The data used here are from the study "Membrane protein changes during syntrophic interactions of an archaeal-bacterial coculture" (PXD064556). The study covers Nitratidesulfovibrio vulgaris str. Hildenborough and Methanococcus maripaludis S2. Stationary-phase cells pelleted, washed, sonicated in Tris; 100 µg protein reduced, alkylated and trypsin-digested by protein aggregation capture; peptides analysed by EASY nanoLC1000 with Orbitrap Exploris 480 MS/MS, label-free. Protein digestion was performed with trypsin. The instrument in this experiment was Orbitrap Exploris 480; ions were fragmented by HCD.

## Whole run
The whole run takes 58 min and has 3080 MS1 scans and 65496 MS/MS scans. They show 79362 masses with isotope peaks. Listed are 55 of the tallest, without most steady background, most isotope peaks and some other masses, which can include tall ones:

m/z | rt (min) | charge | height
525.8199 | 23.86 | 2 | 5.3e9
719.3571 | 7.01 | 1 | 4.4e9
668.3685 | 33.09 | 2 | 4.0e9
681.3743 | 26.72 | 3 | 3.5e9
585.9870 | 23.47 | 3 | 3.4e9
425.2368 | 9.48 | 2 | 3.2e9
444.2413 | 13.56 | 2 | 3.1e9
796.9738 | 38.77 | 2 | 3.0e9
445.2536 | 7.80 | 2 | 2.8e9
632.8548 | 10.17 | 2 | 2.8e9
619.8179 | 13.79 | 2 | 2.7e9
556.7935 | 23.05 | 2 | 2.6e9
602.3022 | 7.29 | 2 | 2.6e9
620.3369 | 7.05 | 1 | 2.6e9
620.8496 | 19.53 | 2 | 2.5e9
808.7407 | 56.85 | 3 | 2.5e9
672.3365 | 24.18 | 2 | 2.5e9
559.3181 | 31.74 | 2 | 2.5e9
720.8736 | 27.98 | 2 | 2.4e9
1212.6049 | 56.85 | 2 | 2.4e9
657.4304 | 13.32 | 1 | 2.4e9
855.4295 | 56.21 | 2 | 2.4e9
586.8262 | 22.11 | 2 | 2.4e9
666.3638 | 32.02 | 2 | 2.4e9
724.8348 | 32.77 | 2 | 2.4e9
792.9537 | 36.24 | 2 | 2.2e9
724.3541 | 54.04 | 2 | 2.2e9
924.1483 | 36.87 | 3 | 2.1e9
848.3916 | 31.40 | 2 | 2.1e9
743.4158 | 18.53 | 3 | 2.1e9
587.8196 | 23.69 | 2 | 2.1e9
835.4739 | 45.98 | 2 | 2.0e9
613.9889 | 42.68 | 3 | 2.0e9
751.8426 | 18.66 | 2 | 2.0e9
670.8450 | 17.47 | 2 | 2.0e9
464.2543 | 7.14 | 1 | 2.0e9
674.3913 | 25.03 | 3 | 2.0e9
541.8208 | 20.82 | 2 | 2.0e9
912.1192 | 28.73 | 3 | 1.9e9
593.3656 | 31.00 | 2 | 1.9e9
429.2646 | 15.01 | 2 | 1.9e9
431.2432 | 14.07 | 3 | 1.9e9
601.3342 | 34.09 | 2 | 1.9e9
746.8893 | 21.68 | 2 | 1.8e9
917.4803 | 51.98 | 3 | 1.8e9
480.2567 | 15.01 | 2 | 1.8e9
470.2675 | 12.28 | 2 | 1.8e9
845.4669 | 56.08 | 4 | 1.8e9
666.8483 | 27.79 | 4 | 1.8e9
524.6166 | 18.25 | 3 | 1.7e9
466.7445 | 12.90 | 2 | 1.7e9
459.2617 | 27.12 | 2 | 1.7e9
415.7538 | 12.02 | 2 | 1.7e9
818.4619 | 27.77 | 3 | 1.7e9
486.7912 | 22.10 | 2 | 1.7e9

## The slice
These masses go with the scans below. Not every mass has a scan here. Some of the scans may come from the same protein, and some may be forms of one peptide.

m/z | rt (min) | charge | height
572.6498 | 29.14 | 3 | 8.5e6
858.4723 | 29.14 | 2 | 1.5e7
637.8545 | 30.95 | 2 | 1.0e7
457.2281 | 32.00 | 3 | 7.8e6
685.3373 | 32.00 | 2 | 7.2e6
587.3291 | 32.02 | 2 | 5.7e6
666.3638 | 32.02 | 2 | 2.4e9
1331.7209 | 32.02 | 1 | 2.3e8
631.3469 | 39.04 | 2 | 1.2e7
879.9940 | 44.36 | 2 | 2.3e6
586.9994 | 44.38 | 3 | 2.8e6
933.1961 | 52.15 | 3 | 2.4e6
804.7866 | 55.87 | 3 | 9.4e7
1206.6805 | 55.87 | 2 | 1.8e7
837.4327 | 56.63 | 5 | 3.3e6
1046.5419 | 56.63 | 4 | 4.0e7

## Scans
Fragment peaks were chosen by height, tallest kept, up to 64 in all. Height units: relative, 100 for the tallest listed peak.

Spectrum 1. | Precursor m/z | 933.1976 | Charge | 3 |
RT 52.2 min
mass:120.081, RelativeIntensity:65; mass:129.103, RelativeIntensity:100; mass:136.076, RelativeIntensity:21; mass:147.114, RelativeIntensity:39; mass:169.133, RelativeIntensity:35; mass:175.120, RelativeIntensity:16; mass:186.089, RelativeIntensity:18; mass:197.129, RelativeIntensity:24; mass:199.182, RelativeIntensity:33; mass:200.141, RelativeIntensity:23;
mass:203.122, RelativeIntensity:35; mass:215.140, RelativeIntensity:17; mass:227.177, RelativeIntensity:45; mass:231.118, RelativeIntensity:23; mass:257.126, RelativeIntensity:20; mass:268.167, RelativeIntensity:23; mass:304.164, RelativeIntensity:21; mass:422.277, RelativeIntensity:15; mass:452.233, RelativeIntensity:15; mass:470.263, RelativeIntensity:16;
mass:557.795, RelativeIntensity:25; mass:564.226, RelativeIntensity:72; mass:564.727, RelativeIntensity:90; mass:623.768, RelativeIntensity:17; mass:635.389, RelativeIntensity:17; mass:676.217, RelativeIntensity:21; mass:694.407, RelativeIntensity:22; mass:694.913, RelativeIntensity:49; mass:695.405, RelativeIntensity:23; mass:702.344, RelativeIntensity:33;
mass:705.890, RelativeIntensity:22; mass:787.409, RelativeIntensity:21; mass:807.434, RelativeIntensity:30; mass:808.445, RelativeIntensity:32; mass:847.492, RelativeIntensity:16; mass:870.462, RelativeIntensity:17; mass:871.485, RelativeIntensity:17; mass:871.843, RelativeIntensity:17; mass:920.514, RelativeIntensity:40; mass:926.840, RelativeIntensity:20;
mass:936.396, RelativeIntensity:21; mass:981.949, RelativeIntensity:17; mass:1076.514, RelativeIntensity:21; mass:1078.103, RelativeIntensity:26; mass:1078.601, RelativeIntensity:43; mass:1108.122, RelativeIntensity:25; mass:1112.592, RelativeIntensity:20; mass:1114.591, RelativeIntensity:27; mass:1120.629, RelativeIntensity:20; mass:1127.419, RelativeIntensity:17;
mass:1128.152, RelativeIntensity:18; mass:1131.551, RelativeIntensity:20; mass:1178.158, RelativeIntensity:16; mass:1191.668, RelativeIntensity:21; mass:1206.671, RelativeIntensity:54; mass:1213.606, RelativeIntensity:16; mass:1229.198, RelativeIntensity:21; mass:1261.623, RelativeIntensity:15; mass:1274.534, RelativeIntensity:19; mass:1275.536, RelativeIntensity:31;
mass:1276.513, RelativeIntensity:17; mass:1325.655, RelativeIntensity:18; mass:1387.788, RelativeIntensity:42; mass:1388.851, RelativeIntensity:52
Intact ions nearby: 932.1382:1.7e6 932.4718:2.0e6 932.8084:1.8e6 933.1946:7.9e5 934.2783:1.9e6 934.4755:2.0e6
Best match: ANAKGTVGSVVETVIDRAIADGVIVVDK with an M+1 precursor
ID confidence: likely
Runners-up: none close
Labelled peaks: 147.114 (y1); 1078.103 (y21++); 1178.158 (y23++); 1206.671 (y24++); 186.089 (b2); 257.126 (b3); 1112.592 (b23++); 129.103 (y1-H2O); 926.840 (precursor-H2O+++); 1078.601 (y21++ M+1)

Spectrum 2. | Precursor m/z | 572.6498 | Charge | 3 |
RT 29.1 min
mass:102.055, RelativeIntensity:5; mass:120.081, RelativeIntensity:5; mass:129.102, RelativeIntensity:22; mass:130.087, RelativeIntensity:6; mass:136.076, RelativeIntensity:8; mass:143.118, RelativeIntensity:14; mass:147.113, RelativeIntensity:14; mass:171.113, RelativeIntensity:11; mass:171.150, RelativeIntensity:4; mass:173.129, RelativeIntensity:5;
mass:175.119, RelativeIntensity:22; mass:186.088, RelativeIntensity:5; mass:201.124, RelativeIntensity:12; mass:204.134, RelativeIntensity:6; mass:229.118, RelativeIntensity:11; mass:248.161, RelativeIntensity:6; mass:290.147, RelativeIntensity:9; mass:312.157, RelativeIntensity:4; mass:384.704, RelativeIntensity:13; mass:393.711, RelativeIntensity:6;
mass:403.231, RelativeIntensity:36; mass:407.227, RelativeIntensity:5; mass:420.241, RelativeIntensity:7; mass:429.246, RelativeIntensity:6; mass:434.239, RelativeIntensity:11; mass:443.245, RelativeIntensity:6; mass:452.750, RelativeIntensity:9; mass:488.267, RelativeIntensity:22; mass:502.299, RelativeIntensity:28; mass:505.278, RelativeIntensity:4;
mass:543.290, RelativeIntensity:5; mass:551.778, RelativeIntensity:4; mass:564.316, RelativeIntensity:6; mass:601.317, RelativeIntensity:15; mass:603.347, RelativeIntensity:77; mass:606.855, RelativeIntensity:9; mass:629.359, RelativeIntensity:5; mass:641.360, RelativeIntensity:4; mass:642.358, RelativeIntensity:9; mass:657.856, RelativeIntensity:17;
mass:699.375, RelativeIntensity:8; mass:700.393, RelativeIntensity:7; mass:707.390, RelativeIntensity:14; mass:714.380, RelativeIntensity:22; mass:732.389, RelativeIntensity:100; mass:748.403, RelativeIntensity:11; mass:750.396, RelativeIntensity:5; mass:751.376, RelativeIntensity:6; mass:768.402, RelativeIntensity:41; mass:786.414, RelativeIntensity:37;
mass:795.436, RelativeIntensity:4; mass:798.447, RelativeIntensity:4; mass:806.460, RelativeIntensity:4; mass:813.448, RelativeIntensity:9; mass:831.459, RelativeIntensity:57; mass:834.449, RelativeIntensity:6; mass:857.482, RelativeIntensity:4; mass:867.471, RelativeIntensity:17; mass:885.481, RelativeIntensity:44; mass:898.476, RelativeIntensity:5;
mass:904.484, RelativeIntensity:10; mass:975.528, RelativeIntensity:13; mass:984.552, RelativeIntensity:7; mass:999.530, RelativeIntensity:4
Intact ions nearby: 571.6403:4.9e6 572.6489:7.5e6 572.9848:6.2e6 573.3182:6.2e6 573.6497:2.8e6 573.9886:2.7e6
Best match: ANAKGTVGSVVETVIDR
ID confidence: confident
Runners-up: none close
Labelled peaks: 175.119 (y1); 290.147 (y2); 403.231 (y3); 502.299 (y4); 603.347 (y5); 732.389 (y6); 831.459 (y7); 186.088 (b2); 543.290 (b6); 642.358 (b7); 699.375 (b8); 786.414 (b9); 393.711 (b9++); 885.481 (b10); 443.245 (b10++); 984.552 (b11); 714.380 (y6-H2O); 813.448 (y7-H2O); 407.227 (y7-H2O++); 657.856 (y13-NH3++); 768.402 (b9-H2O); 384.704 (b9-H2O++); 867.471 (b10-H2O); 434.239 (b10-H2O++); 857.482 (a10); 173.129 (int. TV-CO); 201.124 (int. TV); 229.118 (int. VE); 102.055 (E immonium)

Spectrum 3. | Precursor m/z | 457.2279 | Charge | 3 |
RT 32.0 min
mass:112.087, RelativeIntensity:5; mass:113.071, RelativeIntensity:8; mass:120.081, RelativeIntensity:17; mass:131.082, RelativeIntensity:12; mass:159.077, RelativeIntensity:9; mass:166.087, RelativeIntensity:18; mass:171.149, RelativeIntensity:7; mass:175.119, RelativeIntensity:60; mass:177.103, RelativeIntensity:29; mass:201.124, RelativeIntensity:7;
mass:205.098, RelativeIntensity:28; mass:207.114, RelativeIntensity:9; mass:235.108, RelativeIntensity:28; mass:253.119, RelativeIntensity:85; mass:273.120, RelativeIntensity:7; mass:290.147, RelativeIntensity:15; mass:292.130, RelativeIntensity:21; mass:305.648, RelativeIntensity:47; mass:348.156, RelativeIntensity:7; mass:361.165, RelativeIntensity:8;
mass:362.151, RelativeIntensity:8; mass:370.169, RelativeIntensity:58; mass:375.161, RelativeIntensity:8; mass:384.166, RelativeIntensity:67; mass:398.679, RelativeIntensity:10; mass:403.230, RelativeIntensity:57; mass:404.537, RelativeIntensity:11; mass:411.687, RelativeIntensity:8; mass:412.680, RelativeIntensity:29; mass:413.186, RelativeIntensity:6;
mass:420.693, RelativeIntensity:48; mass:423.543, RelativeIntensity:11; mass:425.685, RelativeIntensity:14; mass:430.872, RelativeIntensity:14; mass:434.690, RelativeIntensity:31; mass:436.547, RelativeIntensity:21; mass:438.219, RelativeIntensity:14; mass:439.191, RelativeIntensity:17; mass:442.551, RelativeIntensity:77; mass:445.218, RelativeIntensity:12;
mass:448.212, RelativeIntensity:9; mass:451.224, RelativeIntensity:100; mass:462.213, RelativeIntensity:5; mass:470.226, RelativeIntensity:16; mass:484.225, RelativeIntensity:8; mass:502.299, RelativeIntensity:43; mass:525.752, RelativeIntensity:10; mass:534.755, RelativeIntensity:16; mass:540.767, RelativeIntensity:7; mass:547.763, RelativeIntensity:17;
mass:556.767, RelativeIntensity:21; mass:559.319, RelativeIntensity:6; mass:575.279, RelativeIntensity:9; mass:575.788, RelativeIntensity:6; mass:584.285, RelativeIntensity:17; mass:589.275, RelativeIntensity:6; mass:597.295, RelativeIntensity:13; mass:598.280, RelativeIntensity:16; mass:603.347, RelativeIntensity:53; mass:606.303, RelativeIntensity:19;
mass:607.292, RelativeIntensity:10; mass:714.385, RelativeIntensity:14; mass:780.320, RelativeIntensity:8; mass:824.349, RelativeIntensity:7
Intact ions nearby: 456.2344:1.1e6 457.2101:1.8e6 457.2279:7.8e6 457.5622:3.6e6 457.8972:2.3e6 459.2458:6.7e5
Relative to scan 2, the neutral mass is about 346.27 Da lighter. Recurring here: scan 2's y1, y2, y3, y4 and y5.
Best match: GTVGSVVETVIDR + a calcium ion in place of two protons (+37.947 Da) (site open)
ID confidence: probable
Runners-up: none close
Labelled peaks: 175.119 (y1); 290.147 (y2); 403.230 (y3); 502.299 (y4); 603.347 (y5); 556.767 (y10++); 606.303 (y11++); 404.537 (y11+++); 438.219 (y12+++); 159.077 (b2); 273.120 (y2-NH3); 547.763 (y10-H2O++); 597.295 (y11-H2O++); 131.082 (a2); 451.224 (precursor-H2O+++); 112.087 (R-NH3 immonium)

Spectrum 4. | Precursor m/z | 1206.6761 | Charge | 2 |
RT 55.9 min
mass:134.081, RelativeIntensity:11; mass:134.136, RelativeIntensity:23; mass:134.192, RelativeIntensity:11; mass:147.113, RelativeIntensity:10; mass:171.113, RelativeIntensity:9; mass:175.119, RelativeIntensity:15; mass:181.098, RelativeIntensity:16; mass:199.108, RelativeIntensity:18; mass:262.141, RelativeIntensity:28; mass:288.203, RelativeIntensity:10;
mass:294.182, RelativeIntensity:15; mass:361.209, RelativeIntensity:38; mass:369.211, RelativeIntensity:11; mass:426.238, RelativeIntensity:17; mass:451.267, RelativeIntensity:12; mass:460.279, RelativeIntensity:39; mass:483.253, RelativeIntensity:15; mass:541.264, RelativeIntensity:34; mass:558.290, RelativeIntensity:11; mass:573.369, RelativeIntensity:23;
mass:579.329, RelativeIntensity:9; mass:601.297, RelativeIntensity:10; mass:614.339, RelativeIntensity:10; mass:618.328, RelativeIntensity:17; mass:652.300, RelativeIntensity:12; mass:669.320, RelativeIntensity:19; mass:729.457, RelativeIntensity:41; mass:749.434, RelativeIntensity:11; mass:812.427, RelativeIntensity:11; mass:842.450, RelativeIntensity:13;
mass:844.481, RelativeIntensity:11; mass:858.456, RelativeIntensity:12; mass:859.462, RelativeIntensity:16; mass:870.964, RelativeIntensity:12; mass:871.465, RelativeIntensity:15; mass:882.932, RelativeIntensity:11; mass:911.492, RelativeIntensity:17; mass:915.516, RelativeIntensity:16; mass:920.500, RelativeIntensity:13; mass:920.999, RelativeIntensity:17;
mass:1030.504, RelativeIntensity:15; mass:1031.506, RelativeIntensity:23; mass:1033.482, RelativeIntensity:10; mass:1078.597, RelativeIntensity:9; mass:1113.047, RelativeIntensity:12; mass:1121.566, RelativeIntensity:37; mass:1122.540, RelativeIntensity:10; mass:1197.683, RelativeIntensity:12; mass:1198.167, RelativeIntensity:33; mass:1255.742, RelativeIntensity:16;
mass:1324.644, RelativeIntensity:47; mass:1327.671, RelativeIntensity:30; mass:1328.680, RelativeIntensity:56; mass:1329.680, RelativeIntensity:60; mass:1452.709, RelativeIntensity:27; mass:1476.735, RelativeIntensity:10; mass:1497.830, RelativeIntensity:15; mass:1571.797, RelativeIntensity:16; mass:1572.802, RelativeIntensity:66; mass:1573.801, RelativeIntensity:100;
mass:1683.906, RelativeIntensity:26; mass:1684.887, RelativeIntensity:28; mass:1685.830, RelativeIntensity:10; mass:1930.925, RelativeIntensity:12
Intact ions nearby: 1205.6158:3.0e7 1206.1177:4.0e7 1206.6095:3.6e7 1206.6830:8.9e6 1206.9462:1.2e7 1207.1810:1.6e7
Best match: GTVGSVVETVIDRAIADGVIVVDK
ID confidence: probable
Runners-up: none close
Labelled peaks: 147.113 (y1); 262.141 (y2); 361.209 (y3); 460.279 (y4); 573.369 (y5); 729.457 (y7); 844.481 (y8); 915.516 (y9); 1255.742 (y12); 1497.830 (b15); 1683.906 (b17); 842.450 (b17++); 870.964 (b18++); 920.500 (b19++); 483.253 (b6-H2O); 812.427 (b9-H2O); 911.492 (b10-H2O); 1197.683 (precursor-H2O++); 1198.167 (precursor-NH3++); 871.465 (b18++ M+1); 920.999 (b19++ M+1)

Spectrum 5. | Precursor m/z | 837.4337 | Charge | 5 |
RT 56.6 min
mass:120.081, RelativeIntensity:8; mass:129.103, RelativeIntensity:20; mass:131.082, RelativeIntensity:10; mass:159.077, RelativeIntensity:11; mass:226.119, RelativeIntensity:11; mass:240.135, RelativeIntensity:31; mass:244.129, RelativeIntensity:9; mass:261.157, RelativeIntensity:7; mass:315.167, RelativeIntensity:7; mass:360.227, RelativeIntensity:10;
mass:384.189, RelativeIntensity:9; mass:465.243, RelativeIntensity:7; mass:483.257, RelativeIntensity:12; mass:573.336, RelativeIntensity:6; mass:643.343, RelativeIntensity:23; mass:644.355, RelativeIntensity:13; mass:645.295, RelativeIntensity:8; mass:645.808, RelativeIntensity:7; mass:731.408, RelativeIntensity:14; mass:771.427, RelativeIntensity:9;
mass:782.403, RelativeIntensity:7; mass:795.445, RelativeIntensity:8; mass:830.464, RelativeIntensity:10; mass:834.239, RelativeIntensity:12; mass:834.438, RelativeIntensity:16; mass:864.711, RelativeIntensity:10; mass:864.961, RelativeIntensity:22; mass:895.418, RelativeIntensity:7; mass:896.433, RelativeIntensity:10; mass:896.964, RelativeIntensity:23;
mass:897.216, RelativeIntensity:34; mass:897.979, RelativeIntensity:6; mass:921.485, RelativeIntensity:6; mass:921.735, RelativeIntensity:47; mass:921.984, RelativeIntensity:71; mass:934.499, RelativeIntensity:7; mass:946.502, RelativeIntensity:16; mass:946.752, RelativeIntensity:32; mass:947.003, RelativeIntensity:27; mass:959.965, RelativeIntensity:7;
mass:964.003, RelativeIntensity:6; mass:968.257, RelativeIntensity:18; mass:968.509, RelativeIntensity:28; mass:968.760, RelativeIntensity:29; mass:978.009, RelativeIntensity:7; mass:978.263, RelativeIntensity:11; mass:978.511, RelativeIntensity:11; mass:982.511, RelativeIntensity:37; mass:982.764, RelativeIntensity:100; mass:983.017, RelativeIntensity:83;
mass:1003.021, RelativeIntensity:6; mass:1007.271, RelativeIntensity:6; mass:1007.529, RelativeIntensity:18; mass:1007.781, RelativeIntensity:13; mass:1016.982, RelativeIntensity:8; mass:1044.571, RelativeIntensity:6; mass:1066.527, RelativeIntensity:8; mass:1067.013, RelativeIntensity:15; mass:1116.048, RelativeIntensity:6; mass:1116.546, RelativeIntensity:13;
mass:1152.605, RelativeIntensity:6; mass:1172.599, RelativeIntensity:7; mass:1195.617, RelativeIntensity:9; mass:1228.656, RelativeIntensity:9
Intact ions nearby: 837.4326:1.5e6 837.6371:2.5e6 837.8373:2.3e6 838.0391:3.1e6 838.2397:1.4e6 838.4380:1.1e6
Best match: GTVGSVVETVIDRAIADGVIVVDKTMSSGFNMYKPADVNK
ID confidence: probable
Runners-up: none close
Labelled peaks: 261.157 (y2); 131.082 (y2++); 360.227 (y3); 643.343 (y6); 934.499 (y8); 895.418 (y16++); 1016.982 (y18++); 1066.527 (y19++); 1116.048 (y20++); 1172.599 (y21++); 159.077 (b2); 315.167 (b4); 129.103 (y1-H2O); 244.129 (y2-NH3); 240.135 (b3-H2O); 384.189 (b5-H2O); 483.257 (b6-H2O); 120.081 (F immonium); 1116.546 (y20++ M+1)

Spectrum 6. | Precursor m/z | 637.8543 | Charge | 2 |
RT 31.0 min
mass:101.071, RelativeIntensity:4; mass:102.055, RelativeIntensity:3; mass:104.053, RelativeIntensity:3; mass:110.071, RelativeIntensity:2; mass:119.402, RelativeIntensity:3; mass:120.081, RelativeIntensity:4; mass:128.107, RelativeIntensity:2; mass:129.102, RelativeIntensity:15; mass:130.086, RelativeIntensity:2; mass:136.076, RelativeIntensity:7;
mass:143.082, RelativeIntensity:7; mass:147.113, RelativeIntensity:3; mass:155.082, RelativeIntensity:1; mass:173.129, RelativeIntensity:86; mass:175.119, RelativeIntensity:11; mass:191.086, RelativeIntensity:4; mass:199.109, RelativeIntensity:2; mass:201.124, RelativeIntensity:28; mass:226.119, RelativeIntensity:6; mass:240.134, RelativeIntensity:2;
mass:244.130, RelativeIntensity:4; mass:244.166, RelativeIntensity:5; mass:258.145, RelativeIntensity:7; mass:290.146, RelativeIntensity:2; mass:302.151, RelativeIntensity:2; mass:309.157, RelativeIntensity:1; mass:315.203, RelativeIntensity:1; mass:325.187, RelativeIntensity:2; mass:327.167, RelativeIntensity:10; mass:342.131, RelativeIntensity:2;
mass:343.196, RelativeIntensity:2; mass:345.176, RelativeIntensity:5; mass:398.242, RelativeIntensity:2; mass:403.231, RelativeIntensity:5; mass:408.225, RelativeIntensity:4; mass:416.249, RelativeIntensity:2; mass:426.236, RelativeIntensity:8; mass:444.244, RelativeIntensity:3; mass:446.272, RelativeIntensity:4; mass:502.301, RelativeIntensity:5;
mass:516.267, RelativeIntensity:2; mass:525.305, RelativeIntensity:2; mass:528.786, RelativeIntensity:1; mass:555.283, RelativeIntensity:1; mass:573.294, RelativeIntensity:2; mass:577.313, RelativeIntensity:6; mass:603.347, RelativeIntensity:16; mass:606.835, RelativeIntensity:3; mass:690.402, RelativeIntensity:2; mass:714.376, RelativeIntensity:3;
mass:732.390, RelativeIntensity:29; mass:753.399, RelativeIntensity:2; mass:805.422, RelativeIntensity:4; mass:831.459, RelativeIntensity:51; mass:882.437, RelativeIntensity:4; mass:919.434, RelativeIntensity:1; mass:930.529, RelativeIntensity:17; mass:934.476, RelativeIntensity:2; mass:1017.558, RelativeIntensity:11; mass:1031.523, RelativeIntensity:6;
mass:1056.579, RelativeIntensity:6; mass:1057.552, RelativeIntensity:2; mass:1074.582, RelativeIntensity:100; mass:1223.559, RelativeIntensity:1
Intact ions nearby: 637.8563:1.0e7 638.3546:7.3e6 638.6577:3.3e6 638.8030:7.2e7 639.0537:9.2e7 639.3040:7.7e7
Against scan 2, the neutral mass is about 441.23 Da lighter. Recurring here: that scan's y1, y2, y3, y4, y5, y6 and y7. Moved by the same mass: scan 2's b7 to 201.124 (b2 here), b8 to 258.145 (b3 here), b9 to 345.176 (b4 here), b10 to 444.244 (b5 here).
Best match: TVGSVVETVIDR
ID confidence: confident
Runners-up: none close
Labelled peaks: 175.119 (y1); 290.146 (y2); 403.231 (y3); 502.301 (y4); 603.347 (y5); 732.390 (y6); 831.459 (y7); 930.529 (y8); 1017.558 (y9); 1074.582 (y10); 201.124 (b2); 258.145 (b3); 345.176 (b4); 444.244 (b5); 714.376 (y6-H2O); 1056.579 (y10-H2O); 1057.552 (y10-NH3); 528.786 (y10-H2O++); 240.134 (b3-H2O); 327.167 (b4-H2O); 426.236 (b5-H2O); 525.305 (b6-H2O); 173.129 (a2); 416.249 (a5); 226.119 (int. VGS-H2O); 244.130 (int. VGS); 343.196 (int. VGSV); 102.055 (E immonium)

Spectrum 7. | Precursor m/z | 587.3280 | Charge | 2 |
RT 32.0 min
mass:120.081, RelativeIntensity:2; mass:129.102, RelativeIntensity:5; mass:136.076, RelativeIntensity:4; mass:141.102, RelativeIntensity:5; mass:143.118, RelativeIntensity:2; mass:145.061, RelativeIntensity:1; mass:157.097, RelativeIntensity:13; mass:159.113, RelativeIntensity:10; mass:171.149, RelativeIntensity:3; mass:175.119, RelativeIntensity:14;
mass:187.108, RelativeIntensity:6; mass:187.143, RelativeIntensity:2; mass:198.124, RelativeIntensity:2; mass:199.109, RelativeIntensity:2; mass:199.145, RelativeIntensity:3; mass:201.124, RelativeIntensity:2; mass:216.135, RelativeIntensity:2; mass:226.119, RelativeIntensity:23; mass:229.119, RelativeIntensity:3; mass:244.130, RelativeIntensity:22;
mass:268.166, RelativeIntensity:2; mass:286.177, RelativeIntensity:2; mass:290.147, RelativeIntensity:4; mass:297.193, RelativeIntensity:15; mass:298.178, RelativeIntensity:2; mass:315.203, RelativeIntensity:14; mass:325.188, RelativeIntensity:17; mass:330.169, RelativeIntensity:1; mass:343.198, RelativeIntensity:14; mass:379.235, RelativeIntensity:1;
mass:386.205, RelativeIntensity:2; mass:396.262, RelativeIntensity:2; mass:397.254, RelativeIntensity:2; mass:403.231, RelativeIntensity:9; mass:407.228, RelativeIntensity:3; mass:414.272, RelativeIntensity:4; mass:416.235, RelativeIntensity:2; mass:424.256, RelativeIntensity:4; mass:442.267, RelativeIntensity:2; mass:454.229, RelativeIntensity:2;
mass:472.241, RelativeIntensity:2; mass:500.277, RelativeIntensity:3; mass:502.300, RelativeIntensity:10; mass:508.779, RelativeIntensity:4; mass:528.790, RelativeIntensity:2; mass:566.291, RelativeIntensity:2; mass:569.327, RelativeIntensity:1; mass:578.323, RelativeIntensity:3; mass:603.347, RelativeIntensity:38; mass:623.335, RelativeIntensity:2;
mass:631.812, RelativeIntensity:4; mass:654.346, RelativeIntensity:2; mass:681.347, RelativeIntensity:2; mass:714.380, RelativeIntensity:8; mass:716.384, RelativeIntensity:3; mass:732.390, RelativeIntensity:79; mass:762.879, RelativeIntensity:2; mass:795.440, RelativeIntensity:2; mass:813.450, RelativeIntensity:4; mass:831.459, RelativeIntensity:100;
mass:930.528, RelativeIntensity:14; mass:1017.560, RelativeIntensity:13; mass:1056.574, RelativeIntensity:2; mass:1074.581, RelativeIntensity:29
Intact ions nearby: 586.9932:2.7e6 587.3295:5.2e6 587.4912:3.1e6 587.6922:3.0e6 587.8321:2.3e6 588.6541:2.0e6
Relative to scan 6, the neutral mass is about 101.05 Da lighter. Recurring here: scan 6's y3, y4, y5, y6, y7, y8, y9 and y10. Shifted by that mass: that scan's b3 to 157.097 (b2 here), b4 to 244.130 (b3 here), b5 to 343.198 (b4 here).
Best match: VGSVVETVIDR
ID confidence: confident
Runners-up: none close
Labelled peaks: 175.119 (y1); 290.147 (y2); 403.231 (y3); 502.300 (y4); 603.347 (y5); 732.390 (y6); 831.459 (y7); 416.235 (y7++); 930.528 (y8); 1017.560 (y9); 1074.581 (y10); 157.097 (b2); 244.130 (b3); 343.198 (b4); 442.267 (b5); 386.205 (y3-NH3); 714.380 (y6-H2O); 813.450 (y7-H2O); 407.228 (y7-H2O++); 500.277 (y9-H2O++); 1056.574 (y10-H2O); 528.790 (y10-H2O++); 226.119 (b3-H2O); 325.188 (b4-H2O); 424.256 (b5-H2O); 654.346 (b7-H2O); 129.102 (a2); 216.135 (a3); 315.203 (a4); 414.272 (a5); 578.323 (precursor-H2O++); 145.061 (int. GS); 159.113 (int. SV-CO); 171.149 (int. VV-CO); 187.108 (int. SV); 199.145 (int. VV); 201.124 (int. TV); 229.119 (int. VE); 268.166 (int. SVV-H2O); 286.177 (int. SVV); 330.169 (int. VET)

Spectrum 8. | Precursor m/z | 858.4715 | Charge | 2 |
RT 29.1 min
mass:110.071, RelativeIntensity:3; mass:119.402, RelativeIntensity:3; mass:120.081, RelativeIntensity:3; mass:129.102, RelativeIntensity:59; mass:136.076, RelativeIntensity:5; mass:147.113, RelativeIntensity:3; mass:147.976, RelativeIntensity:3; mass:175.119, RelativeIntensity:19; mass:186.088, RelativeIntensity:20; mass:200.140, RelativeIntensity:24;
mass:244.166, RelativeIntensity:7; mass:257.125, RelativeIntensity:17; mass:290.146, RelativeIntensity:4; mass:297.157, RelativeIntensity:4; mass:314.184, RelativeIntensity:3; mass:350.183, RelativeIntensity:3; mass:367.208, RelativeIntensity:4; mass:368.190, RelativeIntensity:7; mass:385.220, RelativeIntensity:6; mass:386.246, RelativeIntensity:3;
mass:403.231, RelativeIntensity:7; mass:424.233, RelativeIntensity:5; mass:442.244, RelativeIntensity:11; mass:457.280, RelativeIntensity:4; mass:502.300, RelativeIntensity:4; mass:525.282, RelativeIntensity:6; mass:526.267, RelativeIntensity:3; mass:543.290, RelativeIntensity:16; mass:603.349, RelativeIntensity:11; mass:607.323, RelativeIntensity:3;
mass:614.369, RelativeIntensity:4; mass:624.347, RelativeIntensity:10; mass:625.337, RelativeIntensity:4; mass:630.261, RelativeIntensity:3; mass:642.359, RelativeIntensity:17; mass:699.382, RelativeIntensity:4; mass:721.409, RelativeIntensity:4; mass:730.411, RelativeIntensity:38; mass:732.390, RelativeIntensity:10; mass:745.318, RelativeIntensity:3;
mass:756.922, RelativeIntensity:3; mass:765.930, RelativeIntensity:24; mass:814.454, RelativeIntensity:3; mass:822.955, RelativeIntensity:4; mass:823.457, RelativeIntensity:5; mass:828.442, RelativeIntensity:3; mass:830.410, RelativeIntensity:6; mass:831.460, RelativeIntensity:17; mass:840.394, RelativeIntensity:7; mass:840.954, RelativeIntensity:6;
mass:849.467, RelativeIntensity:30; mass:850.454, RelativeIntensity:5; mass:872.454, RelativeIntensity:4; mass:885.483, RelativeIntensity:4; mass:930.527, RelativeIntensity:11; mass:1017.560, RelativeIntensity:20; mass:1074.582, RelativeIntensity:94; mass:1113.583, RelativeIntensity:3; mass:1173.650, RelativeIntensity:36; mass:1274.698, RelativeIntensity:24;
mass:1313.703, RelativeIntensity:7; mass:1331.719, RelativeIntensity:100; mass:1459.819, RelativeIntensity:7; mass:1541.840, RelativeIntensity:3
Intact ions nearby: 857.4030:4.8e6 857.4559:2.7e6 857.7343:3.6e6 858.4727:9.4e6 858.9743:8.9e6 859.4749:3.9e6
The same neutral mass as scan 2, in a different charge state and at about the same time. Shared peaks include scan 2's b10, y1, y2, y3, y4, y5, y6 and y7.
Best match: ANAKGTVGSVVETVIDR
ID confidence: confident
Runners-up: none close
Labelled peaks: 175.119 (y1); 290.146 (y2); 403.231 (y3); 502.300 (y4); 603.349 (y5); 732.390 (y6); 831.460 (y7); 930.527 (y8); 1017.560 (y9); 1074.582 (y10); 1173.650 (y11); 1274.698 (y12); 1331.719 (y13); 1459.819 (y14); 730.411 (y14++); 765.930 (y15++); 822.955 (y16++); 186.088 (b2); 257.125 (b3); 385.220 (b4); 442.244 (b5); 543.290 (b6); 642.359 (b7); 699.382 (b8); 885.483 (b10); 1113.583 (b12); 1313.703 (b14); 721.409 (y14-H2O++); 756.922 (y15-H2O++); 367.208 (b4-H2O); 368.190 (b4-NH3); 424.233 (b5-H2O); 525.282 (b6-H2O); 526.267 (b6-NH3); 624.347 (b7-H2O); 625.337 (b7-NH3); 849.467 (precursor-H2O++); 200.140 (int. AK); 314.184 (int. NAK); 823.457 (y16++ M+1)

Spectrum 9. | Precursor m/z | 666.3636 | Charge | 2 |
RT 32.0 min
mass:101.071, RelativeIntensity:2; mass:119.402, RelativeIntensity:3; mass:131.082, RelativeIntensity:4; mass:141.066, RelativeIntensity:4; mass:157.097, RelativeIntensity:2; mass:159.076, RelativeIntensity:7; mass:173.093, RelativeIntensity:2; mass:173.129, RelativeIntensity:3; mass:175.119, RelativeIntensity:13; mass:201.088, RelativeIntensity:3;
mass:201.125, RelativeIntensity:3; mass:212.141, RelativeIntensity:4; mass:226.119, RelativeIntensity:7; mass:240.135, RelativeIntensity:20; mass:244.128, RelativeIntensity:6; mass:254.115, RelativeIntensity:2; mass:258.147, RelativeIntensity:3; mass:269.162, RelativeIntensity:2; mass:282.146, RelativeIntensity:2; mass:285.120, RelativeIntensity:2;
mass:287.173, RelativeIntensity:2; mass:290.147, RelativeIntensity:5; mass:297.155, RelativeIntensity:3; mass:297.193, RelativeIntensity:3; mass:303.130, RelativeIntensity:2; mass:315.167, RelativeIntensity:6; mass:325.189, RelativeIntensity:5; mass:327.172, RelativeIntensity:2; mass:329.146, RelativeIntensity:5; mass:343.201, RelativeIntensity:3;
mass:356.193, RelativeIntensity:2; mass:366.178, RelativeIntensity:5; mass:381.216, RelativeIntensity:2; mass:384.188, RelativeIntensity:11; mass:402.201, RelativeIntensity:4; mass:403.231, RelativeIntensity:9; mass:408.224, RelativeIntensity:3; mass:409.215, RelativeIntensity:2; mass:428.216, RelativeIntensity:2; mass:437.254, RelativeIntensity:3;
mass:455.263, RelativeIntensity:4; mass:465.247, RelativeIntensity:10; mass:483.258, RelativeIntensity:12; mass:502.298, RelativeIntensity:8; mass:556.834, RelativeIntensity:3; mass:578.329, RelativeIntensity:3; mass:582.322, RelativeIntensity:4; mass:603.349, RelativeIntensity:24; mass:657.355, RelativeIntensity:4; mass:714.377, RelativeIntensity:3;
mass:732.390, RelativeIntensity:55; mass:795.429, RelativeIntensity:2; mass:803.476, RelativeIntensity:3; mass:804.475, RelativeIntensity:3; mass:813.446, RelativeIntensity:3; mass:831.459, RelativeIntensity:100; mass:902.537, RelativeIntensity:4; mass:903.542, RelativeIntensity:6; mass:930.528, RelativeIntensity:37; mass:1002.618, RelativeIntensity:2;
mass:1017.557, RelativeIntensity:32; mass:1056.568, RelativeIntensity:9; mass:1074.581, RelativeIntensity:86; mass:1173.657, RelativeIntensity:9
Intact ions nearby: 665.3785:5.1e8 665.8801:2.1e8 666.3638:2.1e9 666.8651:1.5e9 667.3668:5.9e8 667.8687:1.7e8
Relative to scan 3, this peptide measures about 37.95 Da lighter. Recurring here: scan 3's b2, y1, y2, y3, y4 and y5.
Best match: GTVGSVVETVIDR
ID confidence: confident
Runners-up: none close
Labelled peaks: 175.119 (y1); 290.147 (y2); 403.231 (y3); 502.298 (y4); 603.349 (y5); 732.390 (y6); 831.459 (y7); 930.528 (y8); 1017.557 (y9); 1074.581 (y10); 1173.657 (y11); 159.076 (b2); 258.147 (b3); 315.167 (b4); 402.201 (b5); 714.377 (y6-H2O); 813.446 (y7-H2O); 1056.568 (y10-H2O); 578.329 (y11-H2O++); 141.066 (b2-H2O); 240.135 (b3-H2O); 297.155 (b4-H2O); 384.188 (b5-H2O); 483.258 (b6-H2O); 582.322 (b7-H2O); 131.082 (a2); 287.173 (a4); 657.355 (precursor-H2O++); 157.097 (int. VG); 173.129 (int. TV-CO); 201.125 (int. TV); 226.119 (int. VGS-H2O); 244.128 (int. VGS); 343.201 (int. VGSV)

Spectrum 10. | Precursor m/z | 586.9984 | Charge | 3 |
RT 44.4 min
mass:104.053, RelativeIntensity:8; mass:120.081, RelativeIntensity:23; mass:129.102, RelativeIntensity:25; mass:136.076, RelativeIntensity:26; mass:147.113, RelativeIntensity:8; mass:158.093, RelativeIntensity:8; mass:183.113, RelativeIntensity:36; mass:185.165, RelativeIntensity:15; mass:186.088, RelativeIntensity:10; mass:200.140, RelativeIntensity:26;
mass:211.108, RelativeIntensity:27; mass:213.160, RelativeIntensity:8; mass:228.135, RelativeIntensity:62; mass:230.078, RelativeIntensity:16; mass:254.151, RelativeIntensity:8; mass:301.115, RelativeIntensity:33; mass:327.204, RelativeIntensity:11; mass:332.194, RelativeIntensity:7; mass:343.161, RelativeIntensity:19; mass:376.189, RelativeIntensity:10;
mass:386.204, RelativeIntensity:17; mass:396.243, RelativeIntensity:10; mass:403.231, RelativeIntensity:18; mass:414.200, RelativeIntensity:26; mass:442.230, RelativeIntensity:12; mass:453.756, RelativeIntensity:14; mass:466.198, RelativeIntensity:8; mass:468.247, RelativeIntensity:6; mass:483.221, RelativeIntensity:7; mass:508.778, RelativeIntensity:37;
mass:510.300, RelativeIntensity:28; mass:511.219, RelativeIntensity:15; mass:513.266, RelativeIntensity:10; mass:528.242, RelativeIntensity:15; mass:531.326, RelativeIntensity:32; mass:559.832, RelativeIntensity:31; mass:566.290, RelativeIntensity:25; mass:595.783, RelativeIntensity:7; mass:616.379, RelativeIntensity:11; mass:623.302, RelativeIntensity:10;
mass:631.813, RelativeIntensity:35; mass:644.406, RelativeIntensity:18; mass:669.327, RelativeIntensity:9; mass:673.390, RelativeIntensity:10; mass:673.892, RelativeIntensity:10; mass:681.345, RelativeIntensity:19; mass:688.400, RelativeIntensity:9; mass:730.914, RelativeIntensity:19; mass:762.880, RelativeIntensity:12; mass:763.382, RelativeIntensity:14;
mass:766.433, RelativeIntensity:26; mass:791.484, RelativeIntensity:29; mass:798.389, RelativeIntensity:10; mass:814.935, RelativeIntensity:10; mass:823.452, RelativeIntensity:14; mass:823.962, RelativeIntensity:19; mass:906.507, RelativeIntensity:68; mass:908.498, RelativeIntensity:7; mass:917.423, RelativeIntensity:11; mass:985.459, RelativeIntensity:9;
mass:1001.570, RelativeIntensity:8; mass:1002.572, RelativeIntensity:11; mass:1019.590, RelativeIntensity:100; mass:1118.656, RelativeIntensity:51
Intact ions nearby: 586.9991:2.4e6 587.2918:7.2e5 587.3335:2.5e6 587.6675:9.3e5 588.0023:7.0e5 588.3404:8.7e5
Best match: LNADNLVIDFIKANAK
ID confidence: confident
Runners-up: none close
Labelled peaks: 147.113 (y1); 332.194 (y3); 403.231 (y4); 531.326 (y5); 644.406 (y6); 791.484 (y7); 396.243 (y7++); 906.507 (y8); 453.756 (y8++); 1019.590 (y9); 510.300 (y9++); 1118.656 (y10); 559.832 (y10++); 616.379 (y11++); 673.390 (y12++); 730.914 (y13++); 766.433 (y14++); 823.452 (y15++); 228.135 (b2); 414.200 (b4); 528.242 (b5); 129.102 (y1-H2O); 386.204 (y4-NH3); 1002.572 (y9-NH3); 814.935 (y15-NH3++); 211.108 (b2-NH3); 511.219 (b5-NH3); 200.140 (a2); 158.093 (int. NA-CO); 185.165 (int. LV-CO); 186.088 (int. NA); 213.160 (int. LV); 230.078 (int. DN); 301.115 (int. NAD); 327.204 (int. NLV); 343.161 (int. DNL); 376.189 (int. IDF); 442.230 (int. DNLV); 120.081 (F immonium); 673.892 (y12++ M+1)

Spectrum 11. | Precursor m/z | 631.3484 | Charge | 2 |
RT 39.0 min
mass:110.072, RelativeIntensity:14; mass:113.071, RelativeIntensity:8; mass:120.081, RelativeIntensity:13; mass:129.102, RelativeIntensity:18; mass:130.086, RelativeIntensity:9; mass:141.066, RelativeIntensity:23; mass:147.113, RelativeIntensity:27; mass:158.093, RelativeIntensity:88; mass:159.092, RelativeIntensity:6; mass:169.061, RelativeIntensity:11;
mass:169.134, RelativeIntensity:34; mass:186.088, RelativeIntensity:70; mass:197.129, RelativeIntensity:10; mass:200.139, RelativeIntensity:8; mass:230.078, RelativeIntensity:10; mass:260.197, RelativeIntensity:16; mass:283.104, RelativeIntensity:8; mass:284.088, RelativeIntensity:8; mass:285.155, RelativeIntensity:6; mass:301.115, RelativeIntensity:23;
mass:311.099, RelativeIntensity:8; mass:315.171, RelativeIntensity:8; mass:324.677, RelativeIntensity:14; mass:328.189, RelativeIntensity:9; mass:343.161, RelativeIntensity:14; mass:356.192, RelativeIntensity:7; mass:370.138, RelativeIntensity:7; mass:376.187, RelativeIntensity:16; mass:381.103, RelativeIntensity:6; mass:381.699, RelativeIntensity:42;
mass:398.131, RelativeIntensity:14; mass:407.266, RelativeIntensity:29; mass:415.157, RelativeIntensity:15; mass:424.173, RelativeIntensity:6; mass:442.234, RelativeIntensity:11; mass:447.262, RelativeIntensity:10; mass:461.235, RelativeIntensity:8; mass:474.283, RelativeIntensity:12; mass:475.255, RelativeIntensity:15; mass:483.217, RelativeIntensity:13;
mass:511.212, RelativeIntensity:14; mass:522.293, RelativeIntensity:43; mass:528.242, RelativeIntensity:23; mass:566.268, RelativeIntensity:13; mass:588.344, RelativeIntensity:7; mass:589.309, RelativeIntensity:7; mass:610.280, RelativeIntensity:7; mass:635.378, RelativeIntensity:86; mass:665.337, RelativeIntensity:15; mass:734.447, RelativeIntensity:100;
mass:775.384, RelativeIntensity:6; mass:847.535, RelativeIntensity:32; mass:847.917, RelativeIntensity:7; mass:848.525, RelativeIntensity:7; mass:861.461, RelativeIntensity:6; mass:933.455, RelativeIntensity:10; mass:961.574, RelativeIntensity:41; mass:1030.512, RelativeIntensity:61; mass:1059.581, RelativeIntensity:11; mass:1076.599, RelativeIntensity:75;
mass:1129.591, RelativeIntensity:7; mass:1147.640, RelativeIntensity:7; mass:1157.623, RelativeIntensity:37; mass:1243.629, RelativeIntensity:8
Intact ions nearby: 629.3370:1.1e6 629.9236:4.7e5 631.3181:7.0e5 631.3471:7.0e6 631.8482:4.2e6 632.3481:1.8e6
Best match: NADNLVIDFIK
ID confidence: confident
Runners-up: none close
Labelled peaks: 147.113 (y1); 260.197 (y2); 407.266 (y3); 522.293 (y4); 635.378 (y5); 734.447 (y6); 847.535 (y7); 961.574 (y8); 1076.599 (y9); 1147.640 (y10); 186.088 (b2); 301.115 (b3); 415.157 (b4); 528.242 (b5); 129.102 (y1-H2O); 130.086 (y1-NH3); 1059.581 (y9-NH3); 169.061 (b2-NH3); 283.104 (b3-H2O); 284.088 (b3-NH3); 398.131 (b4-NH3); 511.212 (b5-NH3); 610.280 (b6-NH3); 158.093 (a2); 230.078 (int. DN); 328.189 (int. VID); 343.161 (int. DNL); 376.187 (int. IDF); 442.234 (int. DNLV); 475.255 (int. VIDF); 120.081 (F immonium)

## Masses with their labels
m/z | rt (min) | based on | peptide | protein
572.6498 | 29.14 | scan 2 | ANAKGTVGSVVETVIDR | mcrB
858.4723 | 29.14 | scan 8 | ANAKGTVGSVVETVIDR | mcrB
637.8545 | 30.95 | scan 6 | TVGSVVETVIDR | mcrB
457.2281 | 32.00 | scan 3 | GTVGSVVETVIDR + a calcium ion in place of two protons (+37.947 Da) (site open) | mcrB
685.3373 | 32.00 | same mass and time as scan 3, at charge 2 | GTVGSVVETVIDR with a calcium ion in place of two protons (+37.947 Da); the site is not settled | mcrB
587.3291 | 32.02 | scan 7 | VGSVVETVIDR | mcrB
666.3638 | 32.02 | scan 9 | GTVGSVVETVIDR | mcrB
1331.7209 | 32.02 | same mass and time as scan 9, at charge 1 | GTVGSVVETVIDR | mcrB
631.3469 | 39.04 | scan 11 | NADNLVIDFIK | mcrB
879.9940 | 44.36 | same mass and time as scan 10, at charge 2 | LNADNLVIDFIKANAK | mcrB
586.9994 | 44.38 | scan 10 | LNADNLVIDFIKANAK | mcrB
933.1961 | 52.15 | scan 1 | ANAKGTVGSVVETVIDRAIADGVIVVDK with an M+1 precursor (uncertain) | mcrB, if the peptide is right
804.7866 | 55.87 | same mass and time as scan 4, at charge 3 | GTVGSVVETVIDRAIADGVIVVDK | mcrB
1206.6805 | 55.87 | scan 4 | GTVGSVVETVIDRAIADGVIVVDK | mcrB
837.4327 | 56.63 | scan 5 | GTVGSVVETVIDRAIADGVIVVDKTMSSGFNMYKPADVNK | mcrB
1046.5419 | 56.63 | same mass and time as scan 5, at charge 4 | GTVGSVVETVIDRAIADGVIVVDKTMSSGFNMYKPADVNK | mcrB

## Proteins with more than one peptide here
- Scans 2, 3, 4, 5, 6, 7, 8, 9, 10 and 11: 8 peptides of Methyl-coenzyme M reductase subunit beta (mcrB, Q6LWZ9). These scans cover residues 246-301 of its 443 residues. Scan 1 may belong here too.